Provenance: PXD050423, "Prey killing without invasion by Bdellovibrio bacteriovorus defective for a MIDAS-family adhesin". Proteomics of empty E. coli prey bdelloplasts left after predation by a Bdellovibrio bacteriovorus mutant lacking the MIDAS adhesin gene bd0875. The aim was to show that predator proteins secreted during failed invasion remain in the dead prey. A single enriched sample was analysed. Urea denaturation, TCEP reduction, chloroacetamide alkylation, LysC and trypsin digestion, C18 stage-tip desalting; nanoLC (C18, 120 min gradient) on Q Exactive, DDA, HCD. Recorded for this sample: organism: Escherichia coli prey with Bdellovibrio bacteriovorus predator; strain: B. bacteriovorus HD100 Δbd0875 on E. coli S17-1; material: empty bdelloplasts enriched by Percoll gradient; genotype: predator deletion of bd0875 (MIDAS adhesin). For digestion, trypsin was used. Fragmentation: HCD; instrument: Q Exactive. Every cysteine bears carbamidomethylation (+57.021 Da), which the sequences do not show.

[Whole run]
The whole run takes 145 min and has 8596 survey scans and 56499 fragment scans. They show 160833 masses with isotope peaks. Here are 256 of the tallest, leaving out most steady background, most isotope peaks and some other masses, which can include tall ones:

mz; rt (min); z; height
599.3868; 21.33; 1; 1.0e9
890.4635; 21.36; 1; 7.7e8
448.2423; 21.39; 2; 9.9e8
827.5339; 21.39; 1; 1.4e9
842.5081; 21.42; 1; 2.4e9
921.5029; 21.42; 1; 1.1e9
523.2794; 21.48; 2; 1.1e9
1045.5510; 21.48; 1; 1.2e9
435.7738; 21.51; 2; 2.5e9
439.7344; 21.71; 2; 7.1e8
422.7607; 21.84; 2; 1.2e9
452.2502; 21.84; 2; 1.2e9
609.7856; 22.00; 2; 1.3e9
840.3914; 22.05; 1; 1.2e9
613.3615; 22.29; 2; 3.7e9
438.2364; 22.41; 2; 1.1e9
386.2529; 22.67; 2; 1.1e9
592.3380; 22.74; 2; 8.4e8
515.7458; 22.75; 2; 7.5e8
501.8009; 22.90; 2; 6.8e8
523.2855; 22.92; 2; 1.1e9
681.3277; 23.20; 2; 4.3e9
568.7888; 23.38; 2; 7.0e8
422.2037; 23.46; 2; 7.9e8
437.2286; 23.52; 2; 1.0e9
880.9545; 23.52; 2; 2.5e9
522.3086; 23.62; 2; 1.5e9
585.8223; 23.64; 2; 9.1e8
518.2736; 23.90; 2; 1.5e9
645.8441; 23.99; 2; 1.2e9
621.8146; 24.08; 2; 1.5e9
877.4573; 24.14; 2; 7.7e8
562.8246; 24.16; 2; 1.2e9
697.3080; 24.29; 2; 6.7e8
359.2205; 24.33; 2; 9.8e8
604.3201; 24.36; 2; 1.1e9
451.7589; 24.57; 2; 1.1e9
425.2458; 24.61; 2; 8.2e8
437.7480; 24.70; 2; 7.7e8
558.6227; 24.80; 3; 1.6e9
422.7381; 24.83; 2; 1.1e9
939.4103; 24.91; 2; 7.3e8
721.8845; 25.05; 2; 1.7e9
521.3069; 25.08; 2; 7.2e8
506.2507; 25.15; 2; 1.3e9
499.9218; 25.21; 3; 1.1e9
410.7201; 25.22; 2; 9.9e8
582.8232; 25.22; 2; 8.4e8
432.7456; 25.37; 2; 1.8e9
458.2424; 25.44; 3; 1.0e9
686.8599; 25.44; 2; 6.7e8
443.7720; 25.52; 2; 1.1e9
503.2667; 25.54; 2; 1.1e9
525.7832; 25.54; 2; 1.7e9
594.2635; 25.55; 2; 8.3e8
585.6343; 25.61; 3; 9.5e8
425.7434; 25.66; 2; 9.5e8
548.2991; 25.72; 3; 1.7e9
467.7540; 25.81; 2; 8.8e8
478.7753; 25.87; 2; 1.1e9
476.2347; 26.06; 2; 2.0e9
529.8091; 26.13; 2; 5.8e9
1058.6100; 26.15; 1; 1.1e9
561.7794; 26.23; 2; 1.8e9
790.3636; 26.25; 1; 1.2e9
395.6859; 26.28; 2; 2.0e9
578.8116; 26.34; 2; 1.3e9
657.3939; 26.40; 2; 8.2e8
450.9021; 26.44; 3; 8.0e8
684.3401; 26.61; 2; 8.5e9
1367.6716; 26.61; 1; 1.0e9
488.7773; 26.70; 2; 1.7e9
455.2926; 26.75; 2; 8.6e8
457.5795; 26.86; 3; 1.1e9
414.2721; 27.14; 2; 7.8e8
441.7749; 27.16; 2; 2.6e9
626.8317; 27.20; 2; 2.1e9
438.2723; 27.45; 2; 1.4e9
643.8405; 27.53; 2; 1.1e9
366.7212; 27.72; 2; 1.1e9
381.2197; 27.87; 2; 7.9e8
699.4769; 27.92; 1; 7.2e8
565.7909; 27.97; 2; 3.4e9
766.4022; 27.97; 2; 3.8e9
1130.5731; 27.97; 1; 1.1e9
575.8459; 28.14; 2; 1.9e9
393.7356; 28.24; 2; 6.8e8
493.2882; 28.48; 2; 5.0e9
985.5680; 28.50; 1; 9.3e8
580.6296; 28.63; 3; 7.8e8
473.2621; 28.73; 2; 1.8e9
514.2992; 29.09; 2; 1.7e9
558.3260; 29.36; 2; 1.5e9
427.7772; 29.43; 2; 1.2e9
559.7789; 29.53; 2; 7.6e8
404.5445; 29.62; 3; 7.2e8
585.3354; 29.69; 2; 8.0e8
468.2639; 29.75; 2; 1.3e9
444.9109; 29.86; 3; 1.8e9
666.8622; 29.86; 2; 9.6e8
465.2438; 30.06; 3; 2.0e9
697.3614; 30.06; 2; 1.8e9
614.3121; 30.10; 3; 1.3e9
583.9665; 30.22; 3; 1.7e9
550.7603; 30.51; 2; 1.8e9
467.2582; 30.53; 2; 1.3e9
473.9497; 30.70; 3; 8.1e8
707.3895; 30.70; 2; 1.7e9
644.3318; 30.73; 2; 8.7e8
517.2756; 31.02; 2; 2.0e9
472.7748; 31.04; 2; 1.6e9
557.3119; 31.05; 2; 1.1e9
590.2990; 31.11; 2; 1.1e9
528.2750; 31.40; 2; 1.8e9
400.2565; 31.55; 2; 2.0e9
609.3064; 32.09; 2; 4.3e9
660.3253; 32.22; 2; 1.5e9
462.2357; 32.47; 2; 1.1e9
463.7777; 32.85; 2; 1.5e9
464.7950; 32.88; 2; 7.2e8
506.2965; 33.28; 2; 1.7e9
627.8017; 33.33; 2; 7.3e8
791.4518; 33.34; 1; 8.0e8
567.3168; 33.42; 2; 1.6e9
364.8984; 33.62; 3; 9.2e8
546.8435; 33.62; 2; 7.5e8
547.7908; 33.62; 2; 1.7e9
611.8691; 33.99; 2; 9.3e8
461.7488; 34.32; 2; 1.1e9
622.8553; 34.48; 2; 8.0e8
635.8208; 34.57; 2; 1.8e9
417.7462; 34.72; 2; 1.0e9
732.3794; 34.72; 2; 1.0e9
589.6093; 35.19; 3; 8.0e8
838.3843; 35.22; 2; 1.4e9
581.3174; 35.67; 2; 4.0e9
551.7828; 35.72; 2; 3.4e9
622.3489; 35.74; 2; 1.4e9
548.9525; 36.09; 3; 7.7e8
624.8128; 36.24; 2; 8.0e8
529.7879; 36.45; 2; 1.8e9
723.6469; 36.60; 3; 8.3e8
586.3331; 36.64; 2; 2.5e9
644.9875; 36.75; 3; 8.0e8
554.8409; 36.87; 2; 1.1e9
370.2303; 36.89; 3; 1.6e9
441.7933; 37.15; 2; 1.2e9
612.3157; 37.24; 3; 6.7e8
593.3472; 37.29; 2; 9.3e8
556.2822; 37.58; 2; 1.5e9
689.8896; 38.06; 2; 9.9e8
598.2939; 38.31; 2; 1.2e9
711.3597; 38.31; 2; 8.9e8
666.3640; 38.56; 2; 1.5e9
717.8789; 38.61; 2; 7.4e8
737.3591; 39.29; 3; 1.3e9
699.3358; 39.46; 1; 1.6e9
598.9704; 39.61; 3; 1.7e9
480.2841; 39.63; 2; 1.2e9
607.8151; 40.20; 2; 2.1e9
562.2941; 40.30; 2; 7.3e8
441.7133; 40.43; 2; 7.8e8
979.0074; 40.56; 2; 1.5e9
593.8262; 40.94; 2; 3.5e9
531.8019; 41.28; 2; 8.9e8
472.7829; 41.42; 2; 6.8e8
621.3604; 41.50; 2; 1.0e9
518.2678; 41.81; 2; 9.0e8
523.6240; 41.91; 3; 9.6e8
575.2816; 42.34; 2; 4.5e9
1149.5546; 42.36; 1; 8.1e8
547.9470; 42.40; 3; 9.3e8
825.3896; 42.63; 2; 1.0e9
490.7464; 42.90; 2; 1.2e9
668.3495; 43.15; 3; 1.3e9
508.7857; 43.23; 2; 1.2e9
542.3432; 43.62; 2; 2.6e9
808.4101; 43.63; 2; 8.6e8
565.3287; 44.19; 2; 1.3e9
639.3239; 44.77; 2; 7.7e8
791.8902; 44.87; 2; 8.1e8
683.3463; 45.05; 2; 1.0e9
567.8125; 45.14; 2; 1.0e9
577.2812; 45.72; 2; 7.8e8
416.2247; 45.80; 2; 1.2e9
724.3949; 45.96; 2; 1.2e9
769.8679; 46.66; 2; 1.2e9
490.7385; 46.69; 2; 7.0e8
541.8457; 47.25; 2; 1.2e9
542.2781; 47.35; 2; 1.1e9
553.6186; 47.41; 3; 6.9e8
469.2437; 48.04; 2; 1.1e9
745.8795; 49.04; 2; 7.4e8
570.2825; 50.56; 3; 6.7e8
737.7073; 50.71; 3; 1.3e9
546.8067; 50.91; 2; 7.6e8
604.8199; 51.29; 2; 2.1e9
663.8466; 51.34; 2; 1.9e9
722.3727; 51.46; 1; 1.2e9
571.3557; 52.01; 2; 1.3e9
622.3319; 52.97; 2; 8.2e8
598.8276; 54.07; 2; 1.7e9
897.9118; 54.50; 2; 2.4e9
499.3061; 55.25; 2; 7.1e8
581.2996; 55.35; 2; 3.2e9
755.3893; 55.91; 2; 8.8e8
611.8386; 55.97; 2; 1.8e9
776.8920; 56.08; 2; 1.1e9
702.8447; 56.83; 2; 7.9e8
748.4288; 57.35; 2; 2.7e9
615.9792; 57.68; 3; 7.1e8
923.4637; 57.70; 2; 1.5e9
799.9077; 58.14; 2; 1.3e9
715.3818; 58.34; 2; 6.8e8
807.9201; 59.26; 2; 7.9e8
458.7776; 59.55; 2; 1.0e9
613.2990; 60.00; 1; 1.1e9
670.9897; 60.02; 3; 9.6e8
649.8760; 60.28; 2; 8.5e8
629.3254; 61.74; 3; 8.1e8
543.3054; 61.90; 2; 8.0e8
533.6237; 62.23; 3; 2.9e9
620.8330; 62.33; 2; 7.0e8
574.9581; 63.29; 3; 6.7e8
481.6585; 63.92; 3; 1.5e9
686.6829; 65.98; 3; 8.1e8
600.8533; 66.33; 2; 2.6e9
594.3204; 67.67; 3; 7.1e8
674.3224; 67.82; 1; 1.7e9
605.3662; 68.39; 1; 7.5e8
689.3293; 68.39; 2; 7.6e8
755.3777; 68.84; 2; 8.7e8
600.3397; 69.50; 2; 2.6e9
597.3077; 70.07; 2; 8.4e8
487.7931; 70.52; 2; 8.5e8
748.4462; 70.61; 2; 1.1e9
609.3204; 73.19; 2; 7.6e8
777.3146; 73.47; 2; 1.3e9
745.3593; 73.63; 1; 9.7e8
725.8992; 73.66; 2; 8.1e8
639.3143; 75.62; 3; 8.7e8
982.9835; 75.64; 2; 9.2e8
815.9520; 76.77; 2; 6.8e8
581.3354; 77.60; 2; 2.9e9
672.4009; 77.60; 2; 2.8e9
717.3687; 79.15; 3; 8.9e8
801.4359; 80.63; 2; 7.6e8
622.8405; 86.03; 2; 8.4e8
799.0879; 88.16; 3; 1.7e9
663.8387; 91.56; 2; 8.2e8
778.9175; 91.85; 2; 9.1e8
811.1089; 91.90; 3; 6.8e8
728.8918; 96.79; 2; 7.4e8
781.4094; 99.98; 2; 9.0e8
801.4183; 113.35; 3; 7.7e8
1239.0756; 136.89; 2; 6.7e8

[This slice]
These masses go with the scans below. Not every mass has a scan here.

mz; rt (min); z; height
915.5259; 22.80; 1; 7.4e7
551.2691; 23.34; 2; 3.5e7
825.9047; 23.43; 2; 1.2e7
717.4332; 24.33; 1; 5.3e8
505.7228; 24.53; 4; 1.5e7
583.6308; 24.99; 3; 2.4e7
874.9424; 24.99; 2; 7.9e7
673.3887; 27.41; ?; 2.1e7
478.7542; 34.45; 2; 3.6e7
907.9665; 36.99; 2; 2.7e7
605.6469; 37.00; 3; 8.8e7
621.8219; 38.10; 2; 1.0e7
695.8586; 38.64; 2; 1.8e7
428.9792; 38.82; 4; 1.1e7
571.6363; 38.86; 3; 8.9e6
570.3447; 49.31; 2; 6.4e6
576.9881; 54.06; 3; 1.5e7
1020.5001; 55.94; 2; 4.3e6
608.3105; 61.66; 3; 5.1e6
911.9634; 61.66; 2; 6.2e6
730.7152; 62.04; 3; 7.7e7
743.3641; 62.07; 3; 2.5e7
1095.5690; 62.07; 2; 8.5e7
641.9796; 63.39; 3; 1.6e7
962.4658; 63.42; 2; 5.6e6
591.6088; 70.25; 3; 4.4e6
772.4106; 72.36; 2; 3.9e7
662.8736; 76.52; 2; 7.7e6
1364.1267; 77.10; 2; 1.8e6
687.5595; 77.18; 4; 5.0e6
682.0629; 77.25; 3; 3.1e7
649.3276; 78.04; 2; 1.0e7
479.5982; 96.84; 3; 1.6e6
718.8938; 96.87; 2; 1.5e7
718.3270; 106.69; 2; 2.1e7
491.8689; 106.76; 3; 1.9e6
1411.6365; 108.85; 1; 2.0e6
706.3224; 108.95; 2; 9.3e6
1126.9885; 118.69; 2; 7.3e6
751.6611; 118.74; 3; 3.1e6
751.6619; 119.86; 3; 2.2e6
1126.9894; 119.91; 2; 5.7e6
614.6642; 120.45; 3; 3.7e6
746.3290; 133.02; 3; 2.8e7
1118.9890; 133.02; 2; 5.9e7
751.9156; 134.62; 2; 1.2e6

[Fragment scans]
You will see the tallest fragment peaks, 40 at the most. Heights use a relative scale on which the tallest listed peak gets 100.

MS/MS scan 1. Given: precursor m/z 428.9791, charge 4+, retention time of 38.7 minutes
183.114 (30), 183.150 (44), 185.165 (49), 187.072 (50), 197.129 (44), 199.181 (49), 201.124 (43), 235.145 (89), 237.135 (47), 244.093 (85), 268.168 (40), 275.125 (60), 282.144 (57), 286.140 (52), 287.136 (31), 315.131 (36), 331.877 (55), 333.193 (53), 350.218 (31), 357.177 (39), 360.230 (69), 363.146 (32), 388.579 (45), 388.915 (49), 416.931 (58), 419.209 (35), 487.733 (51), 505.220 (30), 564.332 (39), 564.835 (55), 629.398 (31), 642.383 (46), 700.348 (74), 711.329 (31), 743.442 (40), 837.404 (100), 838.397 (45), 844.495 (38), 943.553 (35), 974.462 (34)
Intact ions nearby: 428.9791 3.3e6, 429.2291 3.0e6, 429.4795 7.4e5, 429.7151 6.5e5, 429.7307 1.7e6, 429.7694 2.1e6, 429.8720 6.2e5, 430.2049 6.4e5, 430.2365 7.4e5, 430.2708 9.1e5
First choice: LGADAVIVHHGYFWK
Match probability: 0.90
Fragment matches: 837.404 y6; 244.093 int GAD; 700.348 y5; 333.193 y2; 286.140 int DAV; 487.733 y7^2+; 357.177 b4; 315.131 int GADA; 419.209 y6^2+; 974.462 y7; 350.218 int IVH; 505.220 int HGYF

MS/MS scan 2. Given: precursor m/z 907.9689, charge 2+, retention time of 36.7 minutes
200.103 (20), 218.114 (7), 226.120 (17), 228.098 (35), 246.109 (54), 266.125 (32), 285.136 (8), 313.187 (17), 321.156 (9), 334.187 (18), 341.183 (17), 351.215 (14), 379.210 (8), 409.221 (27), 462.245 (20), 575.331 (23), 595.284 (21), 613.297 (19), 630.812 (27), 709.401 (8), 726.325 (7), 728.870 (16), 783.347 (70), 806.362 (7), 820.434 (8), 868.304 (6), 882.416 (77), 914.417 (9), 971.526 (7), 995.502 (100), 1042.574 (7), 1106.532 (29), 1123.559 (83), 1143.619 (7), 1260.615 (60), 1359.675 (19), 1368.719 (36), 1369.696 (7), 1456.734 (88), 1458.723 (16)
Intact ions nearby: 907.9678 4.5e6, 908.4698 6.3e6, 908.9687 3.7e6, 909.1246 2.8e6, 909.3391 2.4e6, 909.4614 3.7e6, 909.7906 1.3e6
First choice: SGTLPVHQIVGMGEAYR
Match probability: 0.99
Fragment matches: 995.502 y9; 1456.734 y13; 1123.559 y10; 882.416 y8; 783.347 y7; 1260.615 y11; 246.109 b3; 228.098 b3-18; 266.125 int HQ; 1106.532 y10-17; 630.812 y11^2+; 409.221 y3; 575.331 int PVHQI; 595.284 y5; 462.245 int PVHQ; 1359.675 y12; 334.187 int PVH; 341.183 b4-18; 728.870 y13^2+; 321.156 y2-17; 379.210 int HQI; 820.434 b8; 726.325 y6; 218.114 a3

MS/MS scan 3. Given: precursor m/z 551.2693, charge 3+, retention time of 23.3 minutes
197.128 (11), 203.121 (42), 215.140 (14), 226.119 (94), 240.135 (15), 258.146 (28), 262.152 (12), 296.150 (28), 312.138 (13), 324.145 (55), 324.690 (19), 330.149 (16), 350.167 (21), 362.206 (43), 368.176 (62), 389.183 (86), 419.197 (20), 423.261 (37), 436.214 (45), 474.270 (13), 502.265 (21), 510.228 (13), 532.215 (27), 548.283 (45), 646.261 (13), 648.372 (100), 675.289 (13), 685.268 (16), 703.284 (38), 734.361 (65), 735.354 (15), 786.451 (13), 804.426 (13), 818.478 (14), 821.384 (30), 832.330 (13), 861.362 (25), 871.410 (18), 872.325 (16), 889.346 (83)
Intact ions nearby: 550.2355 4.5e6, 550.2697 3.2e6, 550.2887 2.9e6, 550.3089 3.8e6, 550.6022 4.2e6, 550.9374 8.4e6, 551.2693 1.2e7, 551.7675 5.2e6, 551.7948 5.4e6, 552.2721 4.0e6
First choice: ERMDNGEGLPQYIK picked at isotope +2
Match probability: 0.90
Fragment matches: 648.372 y5; 389.183 int PQY; 889.346 b8; 703.284 b6; 423.261 y3; 532.215 b4; 502.265 int LPQY; 324.690 y5^2+; 872.325 b8-17; 685.268 b6-18; 818.478 y7; 675.289 a6; 646.261 b5; 832.330 b7

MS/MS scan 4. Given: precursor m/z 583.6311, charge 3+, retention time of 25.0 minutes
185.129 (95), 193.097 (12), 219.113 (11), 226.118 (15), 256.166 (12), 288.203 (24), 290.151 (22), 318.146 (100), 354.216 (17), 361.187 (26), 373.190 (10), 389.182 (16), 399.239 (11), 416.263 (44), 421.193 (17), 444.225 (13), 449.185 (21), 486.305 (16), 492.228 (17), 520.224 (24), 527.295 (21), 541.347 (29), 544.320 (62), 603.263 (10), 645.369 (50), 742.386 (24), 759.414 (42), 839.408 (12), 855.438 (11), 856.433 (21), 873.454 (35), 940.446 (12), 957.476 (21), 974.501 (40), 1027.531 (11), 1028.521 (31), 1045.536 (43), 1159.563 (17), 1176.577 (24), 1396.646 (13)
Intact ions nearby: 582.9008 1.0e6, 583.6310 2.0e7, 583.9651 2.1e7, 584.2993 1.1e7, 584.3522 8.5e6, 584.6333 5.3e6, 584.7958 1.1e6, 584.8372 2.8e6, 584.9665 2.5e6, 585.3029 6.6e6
First choice: AIAPGYMATNNTQQLR
Match probability: 0.99
Fragment matches: 318.146 int PGY; 185.129 b2; 544.320 y4; 645.369 y5; 416.263 y3; 1045.536 y9; 759.414 y6; 974.501 y8; 873.454 y7; 1028.521 y9-17; 742.386 y6-17; 288.203 y2; 1176.577 y10; 520.224 int PGYMA; 449.185 int PGYM; 856.433 y7-17; 527.295 y4-17; 957.476 y8-17; 1159.563 y10-17; 389.182 int APGY; 226.118 int APG; 256.166 b3; 1027.531 y9-18; 399.239 y3-17; 855.438 y7-18

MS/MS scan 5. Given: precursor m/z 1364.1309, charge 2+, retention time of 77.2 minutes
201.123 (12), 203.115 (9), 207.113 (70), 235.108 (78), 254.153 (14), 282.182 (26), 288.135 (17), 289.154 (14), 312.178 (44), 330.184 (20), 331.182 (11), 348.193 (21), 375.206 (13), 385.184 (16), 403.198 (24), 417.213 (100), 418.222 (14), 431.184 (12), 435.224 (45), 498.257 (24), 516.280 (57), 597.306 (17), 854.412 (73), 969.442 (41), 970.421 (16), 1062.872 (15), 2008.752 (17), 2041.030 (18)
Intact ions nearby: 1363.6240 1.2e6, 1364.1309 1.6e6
First choice: SFISVIAGGFGTDGSSTGDDQEVGEHR picked at isotope +2
Match probability: 0.90
Fragment matches: 417.213 b4-18; 235.108 b2; 854.412 y7; 207.113 a2; 516.280 b5-18; 435.224 b4; 312.178 y2; 969.442 y8; 348.193 b3; 330.184 b3-18; 597.306 y5; 201.123 int IS

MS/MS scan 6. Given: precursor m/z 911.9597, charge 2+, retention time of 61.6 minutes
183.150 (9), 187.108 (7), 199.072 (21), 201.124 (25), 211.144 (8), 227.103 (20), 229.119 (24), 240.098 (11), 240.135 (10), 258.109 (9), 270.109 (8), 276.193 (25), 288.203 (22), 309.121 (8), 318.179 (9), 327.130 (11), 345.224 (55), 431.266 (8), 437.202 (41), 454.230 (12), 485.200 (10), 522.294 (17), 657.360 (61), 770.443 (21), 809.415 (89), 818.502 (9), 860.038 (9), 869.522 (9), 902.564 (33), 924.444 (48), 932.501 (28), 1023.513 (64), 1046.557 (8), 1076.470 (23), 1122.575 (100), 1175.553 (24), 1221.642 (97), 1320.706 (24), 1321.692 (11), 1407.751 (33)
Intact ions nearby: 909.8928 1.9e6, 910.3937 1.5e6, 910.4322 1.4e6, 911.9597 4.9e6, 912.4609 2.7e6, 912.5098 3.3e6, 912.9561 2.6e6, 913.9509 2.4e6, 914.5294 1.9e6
First choice: ASEQSVVVVDSVYDAVR
Match probability: 0.99
Fragment matches: 1122.575 y10; 1221.642 y11; 809.415 y7; 1023.513 y9; 345.224 y3; 924.444 y8; 1407.751 y13; 1320.706 y12; 240.098 int EQ-18; 485.200 b5-18; 258.109 int EQ; 270.109 b3-18; 187.108 int SV

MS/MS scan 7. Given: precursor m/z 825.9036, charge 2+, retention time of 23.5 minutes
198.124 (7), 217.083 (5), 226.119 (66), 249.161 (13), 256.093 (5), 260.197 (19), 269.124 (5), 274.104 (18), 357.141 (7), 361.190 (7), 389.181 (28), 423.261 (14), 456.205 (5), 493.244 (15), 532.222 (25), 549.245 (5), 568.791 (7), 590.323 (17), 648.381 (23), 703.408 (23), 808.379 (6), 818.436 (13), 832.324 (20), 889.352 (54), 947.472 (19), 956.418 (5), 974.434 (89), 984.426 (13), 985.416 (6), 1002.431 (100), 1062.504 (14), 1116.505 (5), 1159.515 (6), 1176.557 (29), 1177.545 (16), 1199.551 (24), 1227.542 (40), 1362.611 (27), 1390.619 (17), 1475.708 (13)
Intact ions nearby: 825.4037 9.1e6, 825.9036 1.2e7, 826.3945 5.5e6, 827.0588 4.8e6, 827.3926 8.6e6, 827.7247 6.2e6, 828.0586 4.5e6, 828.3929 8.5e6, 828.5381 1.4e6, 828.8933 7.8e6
First choice: ERMDNGEGLPQYIK picked at isotope +1
Match probability: 0.90
Fragment matches: 1002.431 b9; 974.434 a9; 226.119 int PQ; 889.352 b8; 1227.542 b11; 389.181 int PQY; 1362.611 a12; 532.222 b4; 1199.551 a11; 648.381 y5; 832.324 b7; 260.197 y2; 1390.619 b12; 423.261 y3; 984.426 b9-18; 198.124 int PQ-28; 985.416 b9-17; 269.124 b2-17

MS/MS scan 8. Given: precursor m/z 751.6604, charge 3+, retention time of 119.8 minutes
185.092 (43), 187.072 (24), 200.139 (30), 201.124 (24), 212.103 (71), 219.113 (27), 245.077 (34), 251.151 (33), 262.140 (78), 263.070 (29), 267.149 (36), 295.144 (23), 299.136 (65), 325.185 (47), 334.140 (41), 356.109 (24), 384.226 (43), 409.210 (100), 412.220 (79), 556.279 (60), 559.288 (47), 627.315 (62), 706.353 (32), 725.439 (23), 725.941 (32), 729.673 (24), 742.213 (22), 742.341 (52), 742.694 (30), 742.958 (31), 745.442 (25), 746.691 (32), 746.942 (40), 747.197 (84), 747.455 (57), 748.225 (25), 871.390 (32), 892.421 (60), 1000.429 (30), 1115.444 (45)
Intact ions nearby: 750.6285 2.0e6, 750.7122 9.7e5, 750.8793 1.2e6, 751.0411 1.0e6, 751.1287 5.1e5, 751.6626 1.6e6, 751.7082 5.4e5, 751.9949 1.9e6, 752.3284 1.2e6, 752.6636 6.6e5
First choice: SPNIFFADVM(+15.99)DEEDAFFDK
Match probability: 0.99
Fragment matches: 409.210 y3; 412.220 b4; 262.140 y2; 212.103 int PN; 299.136 b3; 627.315 y5; 556.279 y4; 892.421 b8; 742.341 y6; 325.185 int PNI; 559.288 b5; 1115.444 y9; 185.092 b2; 384.226 a4; 334.140 int FAD; 267.149 int FF-28; 245.077 int DE; 706.353 b6; 871.390 y7; 1000.429 y8; 263.070 int M(+15.99)D; 219.113 int FA; 187.072 int AD; 295.144 int FF

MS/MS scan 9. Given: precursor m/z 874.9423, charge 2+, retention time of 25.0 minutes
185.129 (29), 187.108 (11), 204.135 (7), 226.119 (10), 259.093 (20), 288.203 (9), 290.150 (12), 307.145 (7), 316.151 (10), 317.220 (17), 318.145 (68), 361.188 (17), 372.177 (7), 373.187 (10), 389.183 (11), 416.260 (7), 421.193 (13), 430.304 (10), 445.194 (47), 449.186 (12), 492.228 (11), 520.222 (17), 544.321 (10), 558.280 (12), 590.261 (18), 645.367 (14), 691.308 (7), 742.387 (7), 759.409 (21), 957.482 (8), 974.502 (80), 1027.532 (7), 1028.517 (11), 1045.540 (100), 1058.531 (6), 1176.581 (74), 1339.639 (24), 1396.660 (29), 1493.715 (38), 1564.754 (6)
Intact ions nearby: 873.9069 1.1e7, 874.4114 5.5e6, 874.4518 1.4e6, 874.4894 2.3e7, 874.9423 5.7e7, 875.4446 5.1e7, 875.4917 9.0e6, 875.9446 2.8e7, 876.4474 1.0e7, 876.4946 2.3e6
The same neutral mass as scan 4, in a different charge state and at about the same time. Shared peaks include that scan's y2, y3, y4, y5, y6, y8, y9 and y10.
First choice: AIAPGYMATNNTQQLR
Match probability: 0.99
Fragment matches: 1045.540 y9; 974.502 y8; 1176.581 y10; 318.145 int PGY; 1493.715 y13; 1396.660 y12; 185.129 b2; 1339.639 y11; 759.409 y6; 520.222 int PGYMA; 645.367 y5; 449.186 int PGYM; 1028.517 y9-17; 389.183 int APGY; 226.119 int APG; 544.321 y4; 288.203 y2; 957.482 y8-17; 1027.532 y9-18; 416.260 y3; 742.387 y6-17; 1564.754 y14

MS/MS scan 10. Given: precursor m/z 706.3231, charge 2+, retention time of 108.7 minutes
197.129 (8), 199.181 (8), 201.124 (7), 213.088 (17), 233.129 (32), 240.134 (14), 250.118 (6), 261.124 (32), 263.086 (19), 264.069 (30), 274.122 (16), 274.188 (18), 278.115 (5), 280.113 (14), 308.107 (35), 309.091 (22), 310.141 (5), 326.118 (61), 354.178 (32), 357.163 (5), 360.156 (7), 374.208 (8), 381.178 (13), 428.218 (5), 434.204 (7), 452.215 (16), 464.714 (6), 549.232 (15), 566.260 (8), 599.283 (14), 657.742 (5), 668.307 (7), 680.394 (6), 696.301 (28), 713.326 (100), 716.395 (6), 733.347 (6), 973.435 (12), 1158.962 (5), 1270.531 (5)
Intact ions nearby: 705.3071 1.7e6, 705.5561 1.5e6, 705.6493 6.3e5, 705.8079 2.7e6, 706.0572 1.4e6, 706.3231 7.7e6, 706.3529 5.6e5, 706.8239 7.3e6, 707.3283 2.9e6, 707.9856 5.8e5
First choice: FPDPAANPYLCF
Match probability: 0.90
Fragment matches: 713.326 b7; 326.118 y2; 308.107 y2-18; 354.178 int PAAN; 696.301 b7-17; 452.215 int PDPAA; 599.283 b6; 240.134 int PAA; 381.178 int PDPA; 973.435 b9; 374.208 int PYL; 566.260 int PDPAAN; 360.156 b3; 310.141 int PDP

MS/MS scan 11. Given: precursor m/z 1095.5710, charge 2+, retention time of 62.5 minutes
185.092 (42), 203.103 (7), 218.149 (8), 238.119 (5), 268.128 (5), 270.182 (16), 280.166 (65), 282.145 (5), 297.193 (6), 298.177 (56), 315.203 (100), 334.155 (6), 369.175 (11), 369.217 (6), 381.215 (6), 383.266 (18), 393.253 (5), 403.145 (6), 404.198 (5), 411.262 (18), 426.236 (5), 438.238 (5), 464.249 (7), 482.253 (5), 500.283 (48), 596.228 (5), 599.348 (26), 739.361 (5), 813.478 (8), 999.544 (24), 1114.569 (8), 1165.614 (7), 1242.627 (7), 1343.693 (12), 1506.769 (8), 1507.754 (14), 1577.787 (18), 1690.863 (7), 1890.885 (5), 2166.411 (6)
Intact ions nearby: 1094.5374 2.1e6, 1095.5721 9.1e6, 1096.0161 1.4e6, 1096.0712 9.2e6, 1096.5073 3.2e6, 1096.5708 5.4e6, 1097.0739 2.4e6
First choice: TTPSIIAYTQDGETLVGQPAK
Match probability: 0.99
Fragment matches: 315.203 y3; 298.177 y3-17; 500.283 y5; 185.092 b2-18; 599.348 y6; 999.544 y10; 411.262 int PSII; 1577.787 y15; 270.182 int LVG; 1343.693 y13; 369.175 b4-18; 218.149 y2; 1114.569 y11; 1506.769 y14; 813.478 y8; 203.103 b2; 1242.627 y12; 1690.863 b16; 403.145 int DGET; 297.193 y3-18; 282.145 b3-18; 482.253 b5-18; 426.236 y4-17

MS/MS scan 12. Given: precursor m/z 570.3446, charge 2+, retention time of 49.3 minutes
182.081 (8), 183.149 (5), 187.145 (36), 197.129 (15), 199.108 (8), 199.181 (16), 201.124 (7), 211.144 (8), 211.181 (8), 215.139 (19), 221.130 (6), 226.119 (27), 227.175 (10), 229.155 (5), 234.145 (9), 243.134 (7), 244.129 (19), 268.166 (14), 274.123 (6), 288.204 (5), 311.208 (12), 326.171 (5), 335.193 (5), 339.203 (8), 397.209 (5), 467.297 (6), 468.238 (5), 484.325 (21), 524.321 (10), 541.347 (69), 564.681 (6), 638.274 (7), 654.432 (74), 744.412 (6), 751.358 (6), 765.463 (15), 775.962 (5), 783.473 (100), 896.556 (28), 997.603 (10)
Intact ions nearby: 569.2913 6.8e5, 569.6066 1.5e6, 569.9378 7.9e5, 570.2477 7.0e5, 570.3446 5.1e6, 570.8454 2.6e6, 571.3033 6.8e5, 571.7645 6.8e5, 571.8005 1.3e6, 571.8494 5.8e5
First choice: AATIELGPLVR
Match probability: 0.99
Fragment matches: 783.473 y7; 654.432 y6; 541.347 y5; 187.145 int TI-28; 896.556 y8; 226.119 b3-18; 484.325 y4; 215.139 int TI; 244.129 b3; 765.463 y7-18; 197.129 int TI-18; 268.166 int LGP; 524.321 y5-17; 997.603 y9; 339.203 b4-18; 211.144 int PL; 243.134 int IE; 467.297 y4-17; 183.149 int PL-28; 397.209 int ELGP

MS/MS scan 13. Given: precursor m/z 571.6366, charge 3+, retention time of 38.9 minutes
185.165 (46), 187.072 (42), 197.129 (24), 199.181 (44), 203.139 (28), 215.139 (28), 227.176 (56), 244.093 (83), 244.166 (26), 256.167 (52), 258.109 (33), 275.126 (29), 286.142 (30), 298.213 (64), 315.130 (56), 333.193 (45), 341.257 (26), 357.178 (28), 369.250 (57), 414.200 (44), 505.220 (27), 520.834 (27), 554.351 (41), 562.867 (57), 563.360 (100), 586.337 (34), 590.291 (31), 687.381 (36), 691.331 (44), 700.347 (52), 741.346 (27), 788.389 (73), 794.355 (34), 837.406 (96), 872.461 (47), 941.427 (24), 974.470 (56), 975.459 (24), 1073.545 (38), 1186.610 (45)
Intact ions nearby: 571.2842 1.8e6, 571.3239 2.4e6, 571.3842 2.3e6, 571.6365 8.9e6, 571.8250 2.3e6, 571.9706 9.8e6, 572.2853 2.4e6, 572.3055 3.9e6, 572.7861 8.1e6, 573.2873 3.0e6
Same neutral mass as scan 1, in a different charge state and at about the same time. The peaks in common include that scan's b4, y2, y5, y6 and y7.
First choice: LGADAVIVHHGYFWK
Match probability: 0.99
Fragment matches: 837.406 y6; 244.093 int GAD; 315.130 int GADA; 974.470 y7; 700.347 y5; 1186.610 y9; 333.193 y2; 258.109 int ADA; 286.142 int DAV; 357.178 b4; 505.220 int HGYF

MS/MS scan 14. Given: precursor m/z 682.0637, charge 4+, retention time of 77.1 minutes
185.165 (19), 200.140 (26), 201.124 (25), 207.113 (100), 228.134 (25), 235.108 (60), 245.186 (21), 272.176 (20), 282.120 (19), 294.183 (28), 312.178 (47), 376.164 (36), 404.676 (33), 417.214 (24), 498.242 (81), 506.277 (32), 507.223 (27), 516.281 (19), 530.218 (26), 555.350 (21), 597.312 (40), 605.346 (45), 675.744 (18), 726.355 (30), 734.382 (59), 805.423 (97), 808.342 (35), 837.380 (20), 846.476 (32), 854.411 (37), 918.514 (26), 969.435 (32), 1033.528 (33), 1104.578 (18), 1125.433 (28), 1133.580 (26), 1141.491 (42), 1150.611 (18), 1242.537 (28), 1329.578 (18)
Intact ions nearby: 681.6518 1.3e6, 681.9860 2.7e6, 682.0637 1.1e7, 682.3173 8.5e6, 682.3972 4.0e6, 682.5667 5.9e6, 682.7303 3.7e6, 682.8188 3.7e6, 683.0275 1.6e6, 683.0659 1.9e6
First choice: SFISVIAGGFGTDGSSTGDDQEVGEHR
Match probability: 0.90
Fragment matches: 207.113 a2; 498.242 y4; 235.108 b2; 312.178 y2; 1141.491 y10; 597.312 y5; 854.411 y7; 969.435 y8; 726.355 y6; 1242.537 y11; 530.218 y15^3+; 201.124 int IS; 417.214 b4-18; 837.380 y7-17; 516.281 b5-18; 1329.578 y12

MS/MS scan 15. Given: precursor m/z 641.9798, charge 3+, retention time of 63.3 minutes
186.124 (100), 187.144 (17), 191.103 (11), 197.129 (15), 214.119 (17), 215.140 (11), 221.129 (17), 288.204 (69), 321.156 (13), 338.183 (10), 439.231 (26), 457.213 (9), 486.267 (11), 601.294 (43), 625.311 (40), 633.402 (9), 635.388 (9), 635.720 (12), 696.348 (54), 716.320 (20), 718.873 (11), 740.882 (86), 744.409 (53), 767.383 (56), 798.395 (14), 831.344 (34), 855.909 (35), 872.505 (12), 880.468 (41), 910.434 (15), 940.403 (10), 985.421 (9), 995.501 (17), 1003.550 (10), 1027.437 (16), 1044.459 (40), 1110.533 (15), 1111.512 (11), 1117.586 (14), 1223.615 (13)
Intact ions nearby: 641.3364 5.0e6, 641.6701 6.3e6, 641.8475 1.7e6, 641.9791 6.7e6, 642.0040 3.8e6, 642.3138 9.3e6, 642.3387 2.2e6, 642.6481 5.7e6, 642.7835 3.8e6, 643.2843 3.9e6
First choice: NVDDTRLDDIAAWTYR
Match probability: 0.99
Fragment matches: 186.124 a2; 740.882 y12^2+; 767.383 y6; 696.348 y5; 880.468 y7; 625.311 y4; 1044.459 b9; 855.909 y14^2+; 439.231 y3; 214.119 b2; 995.501 y8; 1027.437 b9-17; 1110.533 y9; 798.395 y13^2+; 321.156 y2-17; 1223.615 y10; 486.267 int DTRL; 338.183 y2

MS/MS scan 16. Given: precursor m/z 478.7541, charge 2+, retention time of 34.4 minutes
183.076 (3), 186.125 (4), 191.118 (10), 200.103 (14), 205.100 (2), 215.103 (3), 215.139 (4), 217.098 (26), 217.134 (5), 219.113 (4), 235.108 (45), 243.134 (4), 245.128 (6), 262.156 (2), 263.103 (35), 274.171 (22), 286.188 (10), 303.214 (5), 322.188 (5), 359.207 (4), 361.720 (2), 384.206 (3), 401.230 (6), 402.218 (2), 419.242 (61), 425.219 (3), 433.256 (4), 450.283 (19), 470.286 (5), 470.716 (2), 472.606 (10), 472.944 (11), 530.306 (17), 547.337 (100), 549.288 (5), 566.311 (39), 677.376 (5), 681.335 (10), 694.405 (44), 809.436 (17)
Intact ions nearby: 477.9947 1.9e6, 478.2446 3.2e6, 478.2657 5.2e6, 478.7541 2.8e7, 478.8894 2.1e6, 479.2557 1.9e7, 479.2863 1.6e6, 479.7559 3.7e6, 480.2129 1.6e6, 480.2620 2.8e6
First choice: FDFPFRK
Match probability: 0.99
Fragment matches: 547.337 y4; 235.108 a2; 694.405 y5; 263.103 b2; 274.171 y4^2+; 450.283 y3; 530.306 y4-17; 809.436 y6; 286.188 y2-17; 245.128 int FP; 401.230 int PFR; 217.134 int FP-28; 677.376 y5-17; 303.214 y2; 433.256 y3-17

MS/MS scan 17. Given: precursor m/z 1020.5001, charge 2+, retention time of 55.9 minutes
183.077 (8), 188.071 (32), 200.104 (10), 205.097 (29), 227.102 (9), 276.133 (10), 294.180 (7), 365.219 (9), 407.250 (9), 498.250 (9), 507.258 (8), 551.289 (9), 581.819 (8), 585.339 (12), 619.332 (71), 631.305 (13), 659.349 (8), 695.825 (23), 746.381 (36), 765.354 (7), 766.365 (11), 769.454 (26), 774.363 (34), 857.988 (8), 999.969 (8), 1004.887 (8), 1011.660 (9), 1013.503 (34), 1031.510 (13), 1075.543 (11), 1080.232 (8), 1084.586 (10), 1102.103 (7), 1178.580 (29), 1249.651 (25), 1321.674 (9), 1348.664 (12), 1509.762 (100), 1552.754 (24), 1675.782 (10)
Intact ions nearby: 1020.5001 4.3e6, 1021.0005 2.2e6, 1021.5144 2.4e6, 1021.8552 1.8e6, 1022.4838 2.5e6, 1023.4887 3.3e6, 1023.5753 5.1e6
First choice: IHRPDPLMDADEVADAFK
Match probability: 0.90
Fragment matches: 619.332 b5; 695.825 b12^2+; 631.305 b11^2+; 1075.543 b9; 1675.782 b15; 365.219 y3; 407.250 b3; 551.289 y5; 294.180 y2

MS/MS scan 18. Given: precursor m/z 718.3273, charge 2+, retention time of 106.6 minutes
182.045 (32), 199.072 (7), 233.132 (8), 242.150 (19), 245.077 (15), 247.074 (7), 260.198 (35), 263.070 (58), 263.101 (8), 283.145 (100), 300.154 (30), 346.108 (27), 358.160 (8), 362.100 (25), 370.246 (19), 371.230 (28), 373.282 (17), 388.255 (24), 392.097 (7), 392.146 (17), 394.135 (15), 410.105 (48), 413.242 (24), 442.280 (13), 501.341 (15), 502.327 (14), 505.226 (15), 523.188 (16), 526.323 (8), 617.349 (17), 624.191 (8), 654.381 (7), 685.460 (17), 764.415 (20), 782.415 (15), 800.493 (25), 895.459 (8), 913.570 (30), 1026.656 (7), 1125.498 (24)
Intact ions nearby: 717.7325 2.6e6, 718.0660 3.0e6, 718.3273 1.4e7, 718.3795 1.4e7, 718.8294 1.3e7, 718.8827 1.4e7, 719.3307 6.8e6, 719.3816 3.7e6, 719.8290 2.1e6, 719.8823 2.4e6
First choice: FYDDMFDELLK
Match probability: 0.99
Fragment matches: 283.145 a2; 260.198 y2; 362.100 int DDM; 1125.498 y9; 764.415 y6; 617.349 y5; 373.282 y3; 392.146 int FDE; 523.188 b4-18; 505.226 int FDEL; 502.327 y4; 358.160 int DEL; 895.459 y7
Likely interfering peptide: DM(+15.99)M(+15.99)LLDALIQLK, charge 2, m/z 718.38; its peaks: 263.070 b2; 388.255 y3; 410.105 b3; 501.341 y4; 685.460 y6; 913.570 y8; 1026.656 y9

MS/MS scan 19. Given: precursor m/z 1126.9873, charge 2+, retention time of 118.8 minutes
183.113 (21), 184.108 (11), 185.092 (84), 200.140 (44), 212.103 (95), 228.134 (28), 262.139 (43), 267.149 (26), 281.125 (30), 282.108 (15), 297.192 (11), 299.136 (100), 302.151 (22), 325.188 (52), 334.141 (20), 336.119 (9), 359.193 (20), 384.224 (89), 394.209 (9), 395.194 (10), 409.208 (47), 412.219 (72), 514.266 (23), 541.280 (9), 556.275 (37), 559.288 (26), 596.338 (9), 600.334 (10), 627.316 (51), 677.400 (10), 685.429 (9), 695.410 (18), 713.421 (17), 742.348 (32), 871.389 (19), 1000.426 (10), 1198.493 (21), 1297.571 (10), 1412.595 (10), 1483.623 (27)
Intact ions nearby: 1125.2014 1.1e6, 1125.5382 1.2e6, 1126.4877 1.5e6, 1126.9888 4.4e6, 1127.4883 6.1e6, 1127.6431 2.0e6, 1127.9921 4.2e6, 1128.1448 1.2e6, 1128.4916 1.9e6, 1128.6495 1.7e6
The same neutral mass as scan 8, in a different charge state. Shared peaks include scan 8's b5, y2, y3, y4, y5, y6, y7 and y8.
First choice: SPNIFFADVM(+15.99)DEEDAFFDK
Match probability: 0.99
Fragment matches: 299.136 b3; 212.103 int PN; 384.224 a4; 185.092 b2; 412.219 b4; 325.188 int PNI; 627.316 y5; 409.208 y3; 200.140 int NI-28; 262.139 y2; 556.275 y4; 742.348 y6; 281.125 b3-18; 228.134 int NI; 1483.623 y13-64; 559.288 b5; 1198.493 y10-64; 334.141 int FAD; 871.389 y7; 282.108 b3-17; 184.108 int PN-28; 1000.426 y8; 395.194 b4-17; 1412.595 y12-64; 541.280 b5-18; 394.209 b4-18

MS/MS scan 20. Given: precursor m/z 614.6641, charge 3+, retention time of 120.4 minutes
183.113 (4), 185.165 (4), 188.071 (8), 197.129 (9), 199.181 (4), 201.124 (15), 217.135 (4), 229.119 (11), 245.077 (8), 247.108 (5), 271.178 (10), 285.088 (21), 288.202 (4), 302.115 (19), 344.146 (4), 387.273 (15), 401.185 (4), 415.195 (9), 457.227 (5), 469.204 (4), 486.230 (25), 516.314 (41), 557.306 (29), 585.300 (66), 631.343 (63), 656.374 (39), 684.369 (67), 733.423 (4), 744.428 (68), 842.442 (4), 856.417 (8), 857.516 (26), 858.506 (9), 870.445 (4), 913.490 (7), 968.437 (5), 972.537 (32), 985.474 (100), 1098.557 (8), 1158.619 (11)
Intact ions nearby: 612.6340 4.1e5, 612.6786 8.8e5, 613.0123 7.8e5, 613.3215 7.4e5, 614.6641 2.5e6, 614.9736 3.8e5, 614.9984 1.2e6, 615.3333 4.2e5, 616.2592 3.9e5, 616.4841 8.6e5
First choice: REEAVVWDILDEVIR
Match probability: 0.99
Fragment matches: 985.474 b8; 744.428 y6; 684.369 b6; 585.300 b5; 631.343 y5; 516.314 y4; 656.374 a6; 972.537 y8; 557.306 a5; 857.516 y7; 486.230 b4; 302.115 int WD; 201.124 int DI-28; 387.273 y3; 229.119 int DI; 1158.619 y9; 271.178 y2-17; 415.195 b3; 1098.557 b9; 245.077 int DE; 457.227 int DILD; 288.202 y2; 344.146 int DEV; 469.204 b4-17; 870.445 b7; 401.185 int VWD

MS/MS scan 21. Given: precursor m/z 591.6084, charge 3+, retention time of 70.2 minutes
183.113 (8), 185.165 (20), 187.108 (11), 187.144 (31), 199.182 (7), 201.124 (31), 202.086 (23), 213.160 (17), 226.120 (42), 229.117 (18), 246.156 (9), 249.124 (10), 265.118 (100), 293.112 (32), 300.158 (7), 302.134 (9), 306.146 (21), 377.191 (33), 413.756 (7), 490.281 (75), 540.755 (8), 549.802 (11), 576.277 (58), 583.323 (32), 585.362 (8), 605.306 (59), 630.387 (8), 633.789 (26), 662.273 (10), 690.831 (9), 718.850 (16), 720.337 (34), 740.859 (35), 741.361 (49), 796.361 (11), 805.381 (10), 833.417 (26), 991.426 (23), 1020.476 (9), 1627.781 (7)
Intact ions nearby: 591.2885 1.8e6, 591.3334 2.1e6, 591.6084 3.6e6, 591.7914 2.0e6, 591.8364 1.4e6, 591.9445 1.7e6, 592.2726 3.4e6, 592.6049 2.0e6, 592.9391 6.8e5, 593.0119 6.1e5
First choice: none found

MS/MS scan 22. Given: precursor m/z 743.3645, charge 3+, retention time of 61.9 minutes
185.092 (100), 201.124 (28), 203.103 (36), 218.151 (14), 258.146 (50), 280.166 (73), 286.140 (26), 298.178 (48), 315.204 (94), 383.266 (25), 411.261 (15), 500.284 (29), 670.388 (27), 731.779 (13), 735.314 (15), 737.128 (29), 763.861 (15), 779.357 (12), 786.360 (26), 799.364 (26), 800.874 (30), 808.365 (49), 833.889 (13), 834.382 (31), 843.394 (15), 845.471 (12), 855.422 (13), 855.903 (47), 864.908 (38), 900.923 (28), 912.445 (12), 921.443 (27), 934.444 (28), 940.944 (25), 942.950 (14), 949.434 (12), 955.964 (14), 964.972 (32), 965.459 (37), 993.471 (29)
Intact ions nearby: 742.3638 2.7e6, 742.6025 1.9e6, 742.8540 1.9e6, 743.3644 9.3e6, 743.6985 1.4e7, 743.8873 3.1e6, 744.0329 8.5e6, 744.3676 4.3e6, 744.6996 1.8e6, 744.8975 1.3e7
First choice: TTPSIIAYTQDGETLVGQPAK with a calcium ion in place of two protons (+37.947 Da) (unlocalised)
Match probability: 0.40
Fragment matches: 185.092 b2-18; 315.204 y3; 808.365 y15^2+; 298.178 y3-17; 855.903 y16-18^2+; 864.908 y16^2+; 203.103 b2; 964.972 y18^2+; 500.284 y5; 201.124 y2-17; 921.443 y17^2+; 799.364 y15-18^2+; 286.140 int TPS; 411.261 int PSII; 955.964 y18-18^2+; 218.151 y2; 912.445 y17-18^2+

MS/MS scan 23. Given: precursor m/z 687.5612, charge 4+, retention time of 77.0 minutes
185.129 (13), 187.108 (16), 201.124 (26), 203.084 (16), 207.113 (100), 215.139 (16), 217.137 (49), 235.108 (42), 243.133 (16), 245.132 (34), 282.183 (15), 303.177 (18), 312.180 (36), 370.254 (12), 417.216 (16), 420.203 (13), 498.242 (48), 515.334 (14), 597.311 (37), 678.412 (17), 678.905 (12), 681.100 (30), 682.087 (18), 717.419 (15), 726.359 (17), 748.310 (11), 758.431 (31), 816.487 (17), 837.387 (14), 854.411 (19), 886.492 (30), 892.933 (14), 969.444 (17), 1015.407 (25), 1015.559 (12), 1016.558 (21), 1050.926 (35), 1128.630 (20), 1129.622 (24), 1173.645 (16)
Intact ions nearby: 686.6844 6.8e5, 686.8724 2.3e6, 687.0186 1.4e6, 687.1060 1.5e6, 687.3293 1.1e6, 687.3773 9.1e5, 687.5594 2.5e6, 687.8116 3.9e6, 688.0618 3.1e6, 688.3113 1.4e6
First choice: SFISVIAGGFGTDGSSTGDDQEVGEHR and a sodium ion in place of a proton (+21.982 Da), position not fixed by the fragments
Match probability: 0.40
Fragment matches: 207.113 a2; 498.242 y4; 235.108 b2; 597.311 y5; 312.180 y2; 1050.926 y21^2+; 201.124 int IS; 1015.407 y20^2+; 854.411 y7; 969.444 y8; 726.359 y6; 417.216 b4-18; 187.108 int SV; 837.387 y7-17; 185.129 int IA

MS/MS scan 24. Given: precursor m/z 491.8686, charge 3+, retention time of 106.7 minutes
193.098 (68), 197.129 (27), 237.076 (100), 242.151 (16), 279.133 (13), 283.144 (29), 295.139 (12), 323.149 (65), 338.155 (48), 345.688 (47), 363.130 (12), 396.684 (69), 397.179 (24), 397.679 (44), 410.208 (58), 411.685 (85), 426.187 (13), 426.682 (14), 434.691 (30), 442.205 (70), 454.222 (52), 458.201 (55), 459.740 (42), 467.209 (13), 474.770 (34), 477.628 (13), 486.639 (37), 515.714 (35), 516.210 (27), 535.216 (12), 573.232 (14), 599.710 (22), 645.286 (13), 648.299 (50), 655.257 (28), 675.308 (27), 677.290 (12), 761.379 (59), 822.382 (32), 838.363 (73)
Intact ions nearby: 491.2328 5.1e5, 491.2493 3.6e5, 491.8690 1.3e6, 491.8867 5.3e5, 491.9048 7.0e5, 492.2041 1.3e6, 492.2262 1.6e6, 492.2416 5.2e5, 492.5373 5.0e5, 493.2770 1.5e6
First choice: FYDDMFDELLK, carrying a calcium ion in place of two protons (+37.947 Da) at an undetermined site
Match probability: 0.40
Fragment matches: 458.201 y7-18^2+; 515.714 y8-18^2+; 283.144 a2; 655.257 y10-17^2+; 516.210 y8-17^2+; 573.232 y9-18^2+; 467.209 y7^2+

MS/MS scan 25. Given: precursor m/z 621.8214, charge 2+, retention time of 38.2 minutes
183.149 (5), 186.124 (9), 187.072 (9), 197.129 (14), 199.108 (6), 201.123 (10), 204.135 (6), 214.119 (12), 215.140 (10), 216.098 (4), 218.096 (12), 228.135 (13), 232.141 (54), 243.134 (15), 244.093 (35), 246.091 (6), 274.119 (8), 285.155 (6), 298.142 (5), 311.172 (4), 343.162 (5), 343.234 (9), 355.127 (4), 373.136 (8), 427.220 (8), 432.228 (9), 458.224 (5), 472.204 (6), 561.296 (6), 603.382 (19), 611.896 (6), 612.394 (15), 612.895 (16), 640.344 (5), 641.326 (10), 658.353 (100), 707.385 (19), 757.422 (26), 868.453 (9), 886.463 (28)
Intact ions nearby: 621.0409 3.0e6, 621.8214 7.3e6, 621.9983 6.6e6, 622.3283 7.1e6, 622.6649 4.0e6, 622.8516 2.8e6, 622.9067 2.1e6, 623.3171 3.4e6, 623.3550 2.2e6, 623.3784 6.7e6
First choice: GGEIEVPTLDGR
Match probability: 0.99
Fragment matches: 658.353 y6; 232.141 y2; 244.093 b3; 886.463 y8; 757.422 y7; 243.134 int EI; 197.129 int VP; 215.140 int TL; 641.326 y6-17; 868.453 y8-18; 187.072 int GE; 427.220 int EVPT; 199.108 int PT; 561.296 y5; 640.344 y6-18; 216.098 a3

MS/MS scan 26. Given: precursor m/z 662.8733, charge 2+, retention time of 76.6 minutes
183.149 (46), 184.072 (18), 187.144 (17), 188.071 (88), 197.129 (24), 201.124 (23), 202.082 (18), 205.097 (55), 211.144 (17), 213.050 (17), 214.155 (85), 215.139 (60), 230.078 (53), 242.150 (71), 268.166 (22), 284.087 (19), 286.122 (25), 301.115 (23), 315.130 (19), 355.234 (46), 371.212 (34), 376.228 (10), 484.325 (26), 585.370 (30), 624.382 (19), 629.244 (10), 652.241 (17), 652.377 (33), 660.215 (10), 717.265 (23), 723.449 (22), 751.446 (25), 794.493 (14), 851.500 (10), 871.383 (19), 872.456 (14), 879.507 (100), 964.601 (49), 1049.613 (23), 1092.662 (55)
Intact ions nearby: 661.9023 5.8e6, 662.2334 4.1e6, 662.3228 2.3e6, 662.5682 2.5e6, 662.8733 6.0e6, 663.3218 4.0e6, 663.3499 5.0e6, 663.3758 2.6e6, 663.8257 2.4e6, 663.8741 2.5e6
First choice: REPLGVVAGIGAW
Match probability: 0.85
Fragment matches: 879.507 b9; 205.097 y1; 652.377 b6; 751.446 b7; 1049.613 b11; 723.449 a7; 624.382 a6; 376.228 b7^2+

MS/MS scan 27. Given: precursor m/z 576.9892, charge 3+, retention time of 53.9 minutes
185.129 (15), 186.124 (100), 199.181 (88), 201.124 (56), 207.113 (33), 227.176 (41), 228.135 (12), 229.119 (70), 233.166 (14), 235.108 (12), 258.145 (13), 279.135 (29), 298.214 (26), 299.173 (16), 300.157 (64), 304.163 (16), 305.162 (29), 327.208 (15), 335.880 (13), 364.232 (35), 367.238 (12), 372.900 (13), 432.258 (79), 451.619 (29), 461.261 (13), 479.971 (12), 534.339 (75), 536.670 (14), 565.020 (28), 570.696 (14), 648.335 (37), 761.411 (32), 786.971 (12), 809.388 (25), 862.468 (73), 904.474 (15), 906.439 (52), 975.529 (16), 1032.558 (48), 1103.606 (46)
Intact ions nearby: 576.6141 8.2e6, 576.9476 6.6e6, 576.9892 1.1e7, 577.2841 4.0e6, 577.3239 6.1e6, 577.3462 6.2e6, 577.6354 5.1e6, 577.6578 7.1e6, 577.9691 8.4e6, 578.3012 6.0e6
First choice: NVDLALAGITITDERK
Match probability: 0.90
Fragment matches: 186.124 a2; 432.258 y3; 862.468 y7; 300.157 int DLA; 1032.558 y9; 1103.606 y10; 648.335 y5; 761.411 y6; 298.214 int LAL; 975.529 y8

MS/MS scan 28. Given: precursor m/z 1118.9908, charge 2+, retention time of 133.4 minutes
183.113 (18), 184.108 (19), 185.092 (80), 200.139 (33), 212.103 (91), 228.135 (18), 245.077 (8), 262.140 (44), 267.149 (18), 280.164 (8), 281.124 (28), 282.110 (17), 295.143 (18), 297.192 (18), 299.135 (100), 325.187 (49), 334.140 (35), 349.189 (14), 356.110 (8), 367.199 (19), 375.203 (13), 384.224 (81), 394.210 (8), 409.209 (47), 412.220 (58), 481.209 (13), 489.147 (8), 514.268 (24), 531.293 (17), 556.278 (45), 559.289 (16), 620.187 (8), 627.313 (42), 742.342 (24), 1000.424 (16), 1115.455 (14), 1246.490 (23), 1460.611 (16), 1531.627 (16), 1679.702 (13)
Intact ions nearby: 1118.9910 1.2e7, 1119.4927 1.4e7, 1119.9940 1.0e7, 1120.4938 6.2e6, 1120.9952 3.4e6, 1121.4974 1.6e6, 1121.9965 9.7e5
Compared with scan 8, the neutral mass is about 15.99 Da lighter. Shared peaks include that scan's b5, y2, y3, y4, y5, y6, y8 and y9.
First choice: SPNIFFADVMDEEDAFFDK
Match probability: 0.99
Fragment matches: 299.135 b3; 212.103 int PN; 384.224 a4; 185.092 b2; 412.220 b4; 325.187 int PNI; 409.209 y3; 556.278 y4; 262.140 y2; 627.313 y5; 334.140 int FAD; 200.139 int NI-28; 281.124 b3-18; 742.342 y6; 1246.490 y10; 184.108 int PN-28; 295.143 int FF; 267.149 int FF-28; 228.135 int NI; 282.110 b3-17; 531.293 a5; 1000.424 y8; 1531.627 y13; 559.289 b5; 1115.455 y9; 481.209 int FFAD; 375.203 int NIF; 394.210 b4-18; 245.077 int DE; 489.147 int DEED

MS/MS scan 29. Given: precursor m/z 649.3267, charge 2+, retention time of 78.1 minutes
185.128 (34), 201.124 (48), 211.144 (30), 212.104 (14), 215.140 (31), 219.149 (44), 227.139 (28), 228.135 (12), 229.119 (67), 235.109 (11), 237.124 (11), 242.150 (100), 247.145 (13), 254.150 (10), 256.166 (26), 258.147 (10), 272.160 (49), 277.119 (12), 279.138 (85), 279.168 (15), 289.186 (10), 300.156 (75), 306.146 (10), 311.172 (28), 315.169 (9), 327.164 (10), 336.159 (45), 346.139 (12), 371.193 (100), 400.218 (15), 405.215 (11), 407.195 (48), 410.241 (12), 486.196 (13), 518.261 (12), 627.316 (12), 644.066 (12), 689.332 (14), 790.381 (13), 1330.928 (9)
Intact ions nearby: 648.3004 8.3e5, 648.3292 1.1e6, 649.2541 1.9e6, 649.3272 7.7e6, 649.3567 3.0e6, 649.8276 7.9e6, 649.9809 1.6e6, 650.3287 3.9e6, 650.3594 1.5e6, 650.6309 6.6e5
First choice: SALQYAASVAGLM(+15.99)
Match probability: 0.80
Fragment matches: 242.150 int AGL; 279.138 y2; 272.160 b3; 407.195 y4; 336.159 y3; 215.140 y2-64; 400.218 b4; 228.135 int VAG; 405.215 int LQY; 254.150 b3-18; 306.146 int YAA; 258.147 int ASV

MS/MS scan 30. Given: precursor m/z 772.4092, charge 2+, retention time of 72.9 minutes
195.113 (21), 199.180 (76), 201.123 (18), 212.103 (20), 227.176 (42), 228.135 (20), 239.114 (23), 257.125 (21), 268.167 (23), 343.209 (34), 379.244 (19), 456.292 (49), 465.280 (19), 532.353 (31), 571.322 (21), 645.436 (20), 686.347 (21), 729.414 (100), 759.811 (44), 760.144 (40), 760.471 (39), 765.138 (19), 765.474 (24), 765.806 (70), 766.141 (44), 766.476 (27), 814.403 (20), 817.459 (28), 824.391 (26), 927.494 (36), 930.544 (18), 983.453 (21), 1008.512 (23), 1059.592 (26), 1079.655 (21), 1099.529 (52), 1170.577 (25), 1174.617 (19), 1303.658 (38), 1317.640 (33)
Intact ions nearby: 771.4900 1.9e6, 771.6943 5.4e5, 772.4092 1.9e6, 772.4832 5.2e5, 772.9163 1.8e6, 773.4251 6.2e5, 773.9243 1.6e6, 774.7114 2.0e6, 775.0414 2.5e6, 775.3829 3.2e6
First choice: ILFAGDLQDDLPAR
Match probability: 0.99
Fragment matches: 199.180 a2; 1099.529 y10; 456.292 y4; 227.176 b2; 927.494 y8; 343.209 y3; 1317.640 y12; 1170.577 y11; 686.347 y6; 571.322 y5; 814.403 y7

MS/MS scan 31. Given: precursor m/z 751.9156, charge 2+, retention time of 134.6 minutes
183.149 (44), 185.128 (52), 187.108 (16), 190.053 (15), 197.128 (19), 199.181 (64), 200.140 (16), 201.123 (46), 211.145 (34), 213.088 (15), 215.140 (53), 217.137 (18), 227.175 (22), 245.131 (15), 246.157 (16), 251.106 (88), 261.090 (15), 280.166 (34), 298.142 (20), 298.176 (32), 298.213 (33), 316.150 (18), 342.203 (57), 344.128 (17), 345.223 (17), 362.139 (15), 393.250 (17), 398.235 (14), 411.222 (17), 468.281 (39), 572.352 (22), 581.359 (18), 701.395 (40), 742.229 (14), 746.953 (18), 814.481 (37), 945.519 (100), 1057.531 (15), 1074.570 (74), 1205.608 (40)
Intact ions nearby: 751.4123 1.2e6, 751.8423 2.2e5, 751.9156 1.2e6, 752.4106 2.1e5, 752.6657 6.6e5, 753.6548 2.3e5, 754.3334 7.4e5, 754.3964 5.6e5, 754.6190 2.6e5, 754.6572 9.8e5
First choice: ALLMEMLEQVVAR
Match probability: 0.90
Fragment matches: 945.519 y8; 1074.570 y9; 185.128 b2; 1205.608 y10; 701.395 y6; 814.481 y7; 298.213 b3; 572.352 y5; 345.223 y3; 246.157 y2; 1057.531 y9-17

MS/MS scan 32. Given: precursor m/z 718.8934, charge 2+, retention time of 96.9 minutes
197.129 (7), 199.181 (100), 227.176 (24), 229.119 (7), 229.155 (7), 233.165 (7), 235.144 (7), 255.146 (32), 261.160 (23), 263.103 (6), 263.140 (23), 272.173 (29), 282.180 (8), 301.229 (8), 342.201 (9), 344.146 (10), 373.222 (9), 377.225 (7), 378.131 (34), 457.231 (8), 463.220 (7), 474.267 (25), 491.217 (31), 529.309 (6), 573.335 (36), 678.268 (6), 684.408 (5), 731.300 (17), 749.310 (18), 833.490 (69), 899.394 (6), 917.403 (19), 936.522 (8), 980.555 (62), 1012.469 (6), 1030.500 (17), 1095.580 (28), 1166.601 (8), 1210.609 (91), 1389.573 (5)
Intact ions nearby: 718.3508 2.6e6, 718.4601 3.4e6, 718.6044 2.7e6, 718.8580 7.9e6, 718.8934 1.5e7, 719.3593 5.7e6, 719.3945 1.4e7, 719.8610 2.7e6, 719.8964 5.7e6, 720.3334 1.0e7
First choice: LIDDFLFVTTPR
Match probability: 0.99
Fragment matches: 199.181 a2; 1210.609 y10; 833.490 y7; 980.555 y8; 573.335 y5; 378.131 int DDF; 255.146 y2-17; 491.217 int IDDF; 272.173 y2; 1095.580 y9; 474.267 y4; 227.176 b2; 261.160 int FL; 344.146 int IDD; 373.222 y3; 342.201 b3; 457.231 b4; 233.165 int FL-28; 229.119 int ID; 263.103 int DF

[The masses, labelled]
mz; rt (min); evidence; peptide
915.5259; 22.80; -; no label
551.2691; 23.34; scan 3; ERMDNGEGLPQYIK picked at isotope +2
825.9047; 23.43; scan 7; ERMDNGEGLPQYIK picked at isotope +1
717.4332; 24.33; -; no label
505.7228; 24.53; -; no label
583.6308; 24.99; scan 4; AIAPGYMATNNTQQLR
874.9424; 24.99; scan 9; AIAPGYMATNNTQQLR
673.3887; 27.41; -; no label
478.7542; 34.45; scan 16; FDFPFRK
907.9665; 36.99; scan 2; SGTLPVHQIVGMGEAYR
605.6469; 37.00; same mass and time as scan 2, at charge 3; SGTLPVHQIVGMGEAYR
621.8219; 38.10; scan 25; GGEIEVPTLDGR
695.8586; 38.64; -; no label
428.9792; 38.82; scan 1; LGADAVIVHHGYFWK
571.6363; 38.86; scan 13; LGADAVIVHHGYFWK
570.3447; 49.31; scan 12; AATIELGPLVR
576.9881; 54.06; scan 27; NVDLALAGITITDERK
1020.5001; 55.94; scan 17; IHRPDPLMDADEVADAFK
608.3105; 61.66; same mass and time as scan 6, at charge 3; ASEQSVVVVDSVYDAVR
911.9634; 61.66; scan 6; ASEQSVVVVDSVYDAVR
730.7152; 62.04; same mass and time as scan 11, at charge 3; TTPSIIAYTQDGETLVGQPAK
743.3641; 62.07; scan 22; TTPSIIAYTQDGETLVGQPAK with a calcium ion in place of two protons (+37.947 Da) (unlocalised) (only a guess)
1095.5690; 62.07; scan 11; TTPSIIAYTQDGETLVGQPAK
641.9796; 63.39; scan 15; NVDDTRLDDIAAWTYR
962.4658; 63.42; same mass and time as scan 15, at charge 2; NVDDTRLDDIAAWTYR
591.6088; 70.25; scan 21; no label
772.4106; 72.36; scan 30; ILFAGDLQDDLPAR
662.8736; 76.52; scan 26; REPLGVVAGIGAW
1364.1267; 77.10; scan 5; SFISVIAGGFGTDGSSTGDDQEVGEHR picked at isotope +2
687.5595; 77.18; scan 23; SFISVIAGGFGTDGSSTGDDQEVGEHR and a sodium ion in place of a proton (+21.982 Da), position not fixed by the fragments (only a guess)
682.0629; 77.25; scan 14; SFISVIAGGFGTDGSSTGDDQEVGEHR
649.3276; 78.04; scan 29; SALQYAASVAGLM(+15.99) (uncertain)
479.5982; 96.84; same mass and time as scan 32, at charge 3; LIDDFLFVTTPR
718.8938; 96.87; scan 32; LIDDFLFVTTPR
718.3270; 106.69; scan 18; FYDDMFDELLK
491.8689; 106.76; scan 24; FYDDMFDELLK plus a calcium ion in place of two protons (+37.947 Da), site not determined (only a guess)
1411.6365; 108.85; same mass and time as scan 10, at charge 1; FPDPAANPYLCF
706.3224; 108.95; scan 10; FPDPAANPYLCF
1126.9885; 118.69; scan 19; SPNIFFADVM(+15.99)DEEDAFFDK
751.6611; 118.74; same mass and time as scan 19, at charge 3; SPNIFFADVM(+15.99)DEEDAFFDK
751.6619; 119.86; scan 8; SPNIFFADVM(+15.99)DEEDAFFDK
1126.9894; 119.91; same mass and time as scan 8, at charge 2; SPNIFFADVM(+15.99)DEEDAFFDK
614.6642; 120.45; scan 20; REEAVVWDILDEVIR
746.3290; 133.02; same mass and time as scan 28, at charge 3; SPNIFFADVMDEEDAFFDK
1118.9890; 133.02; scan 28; SPNIFFADVMDEEDAFFDK
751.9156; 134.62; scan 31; ALLMEMLEQVVAR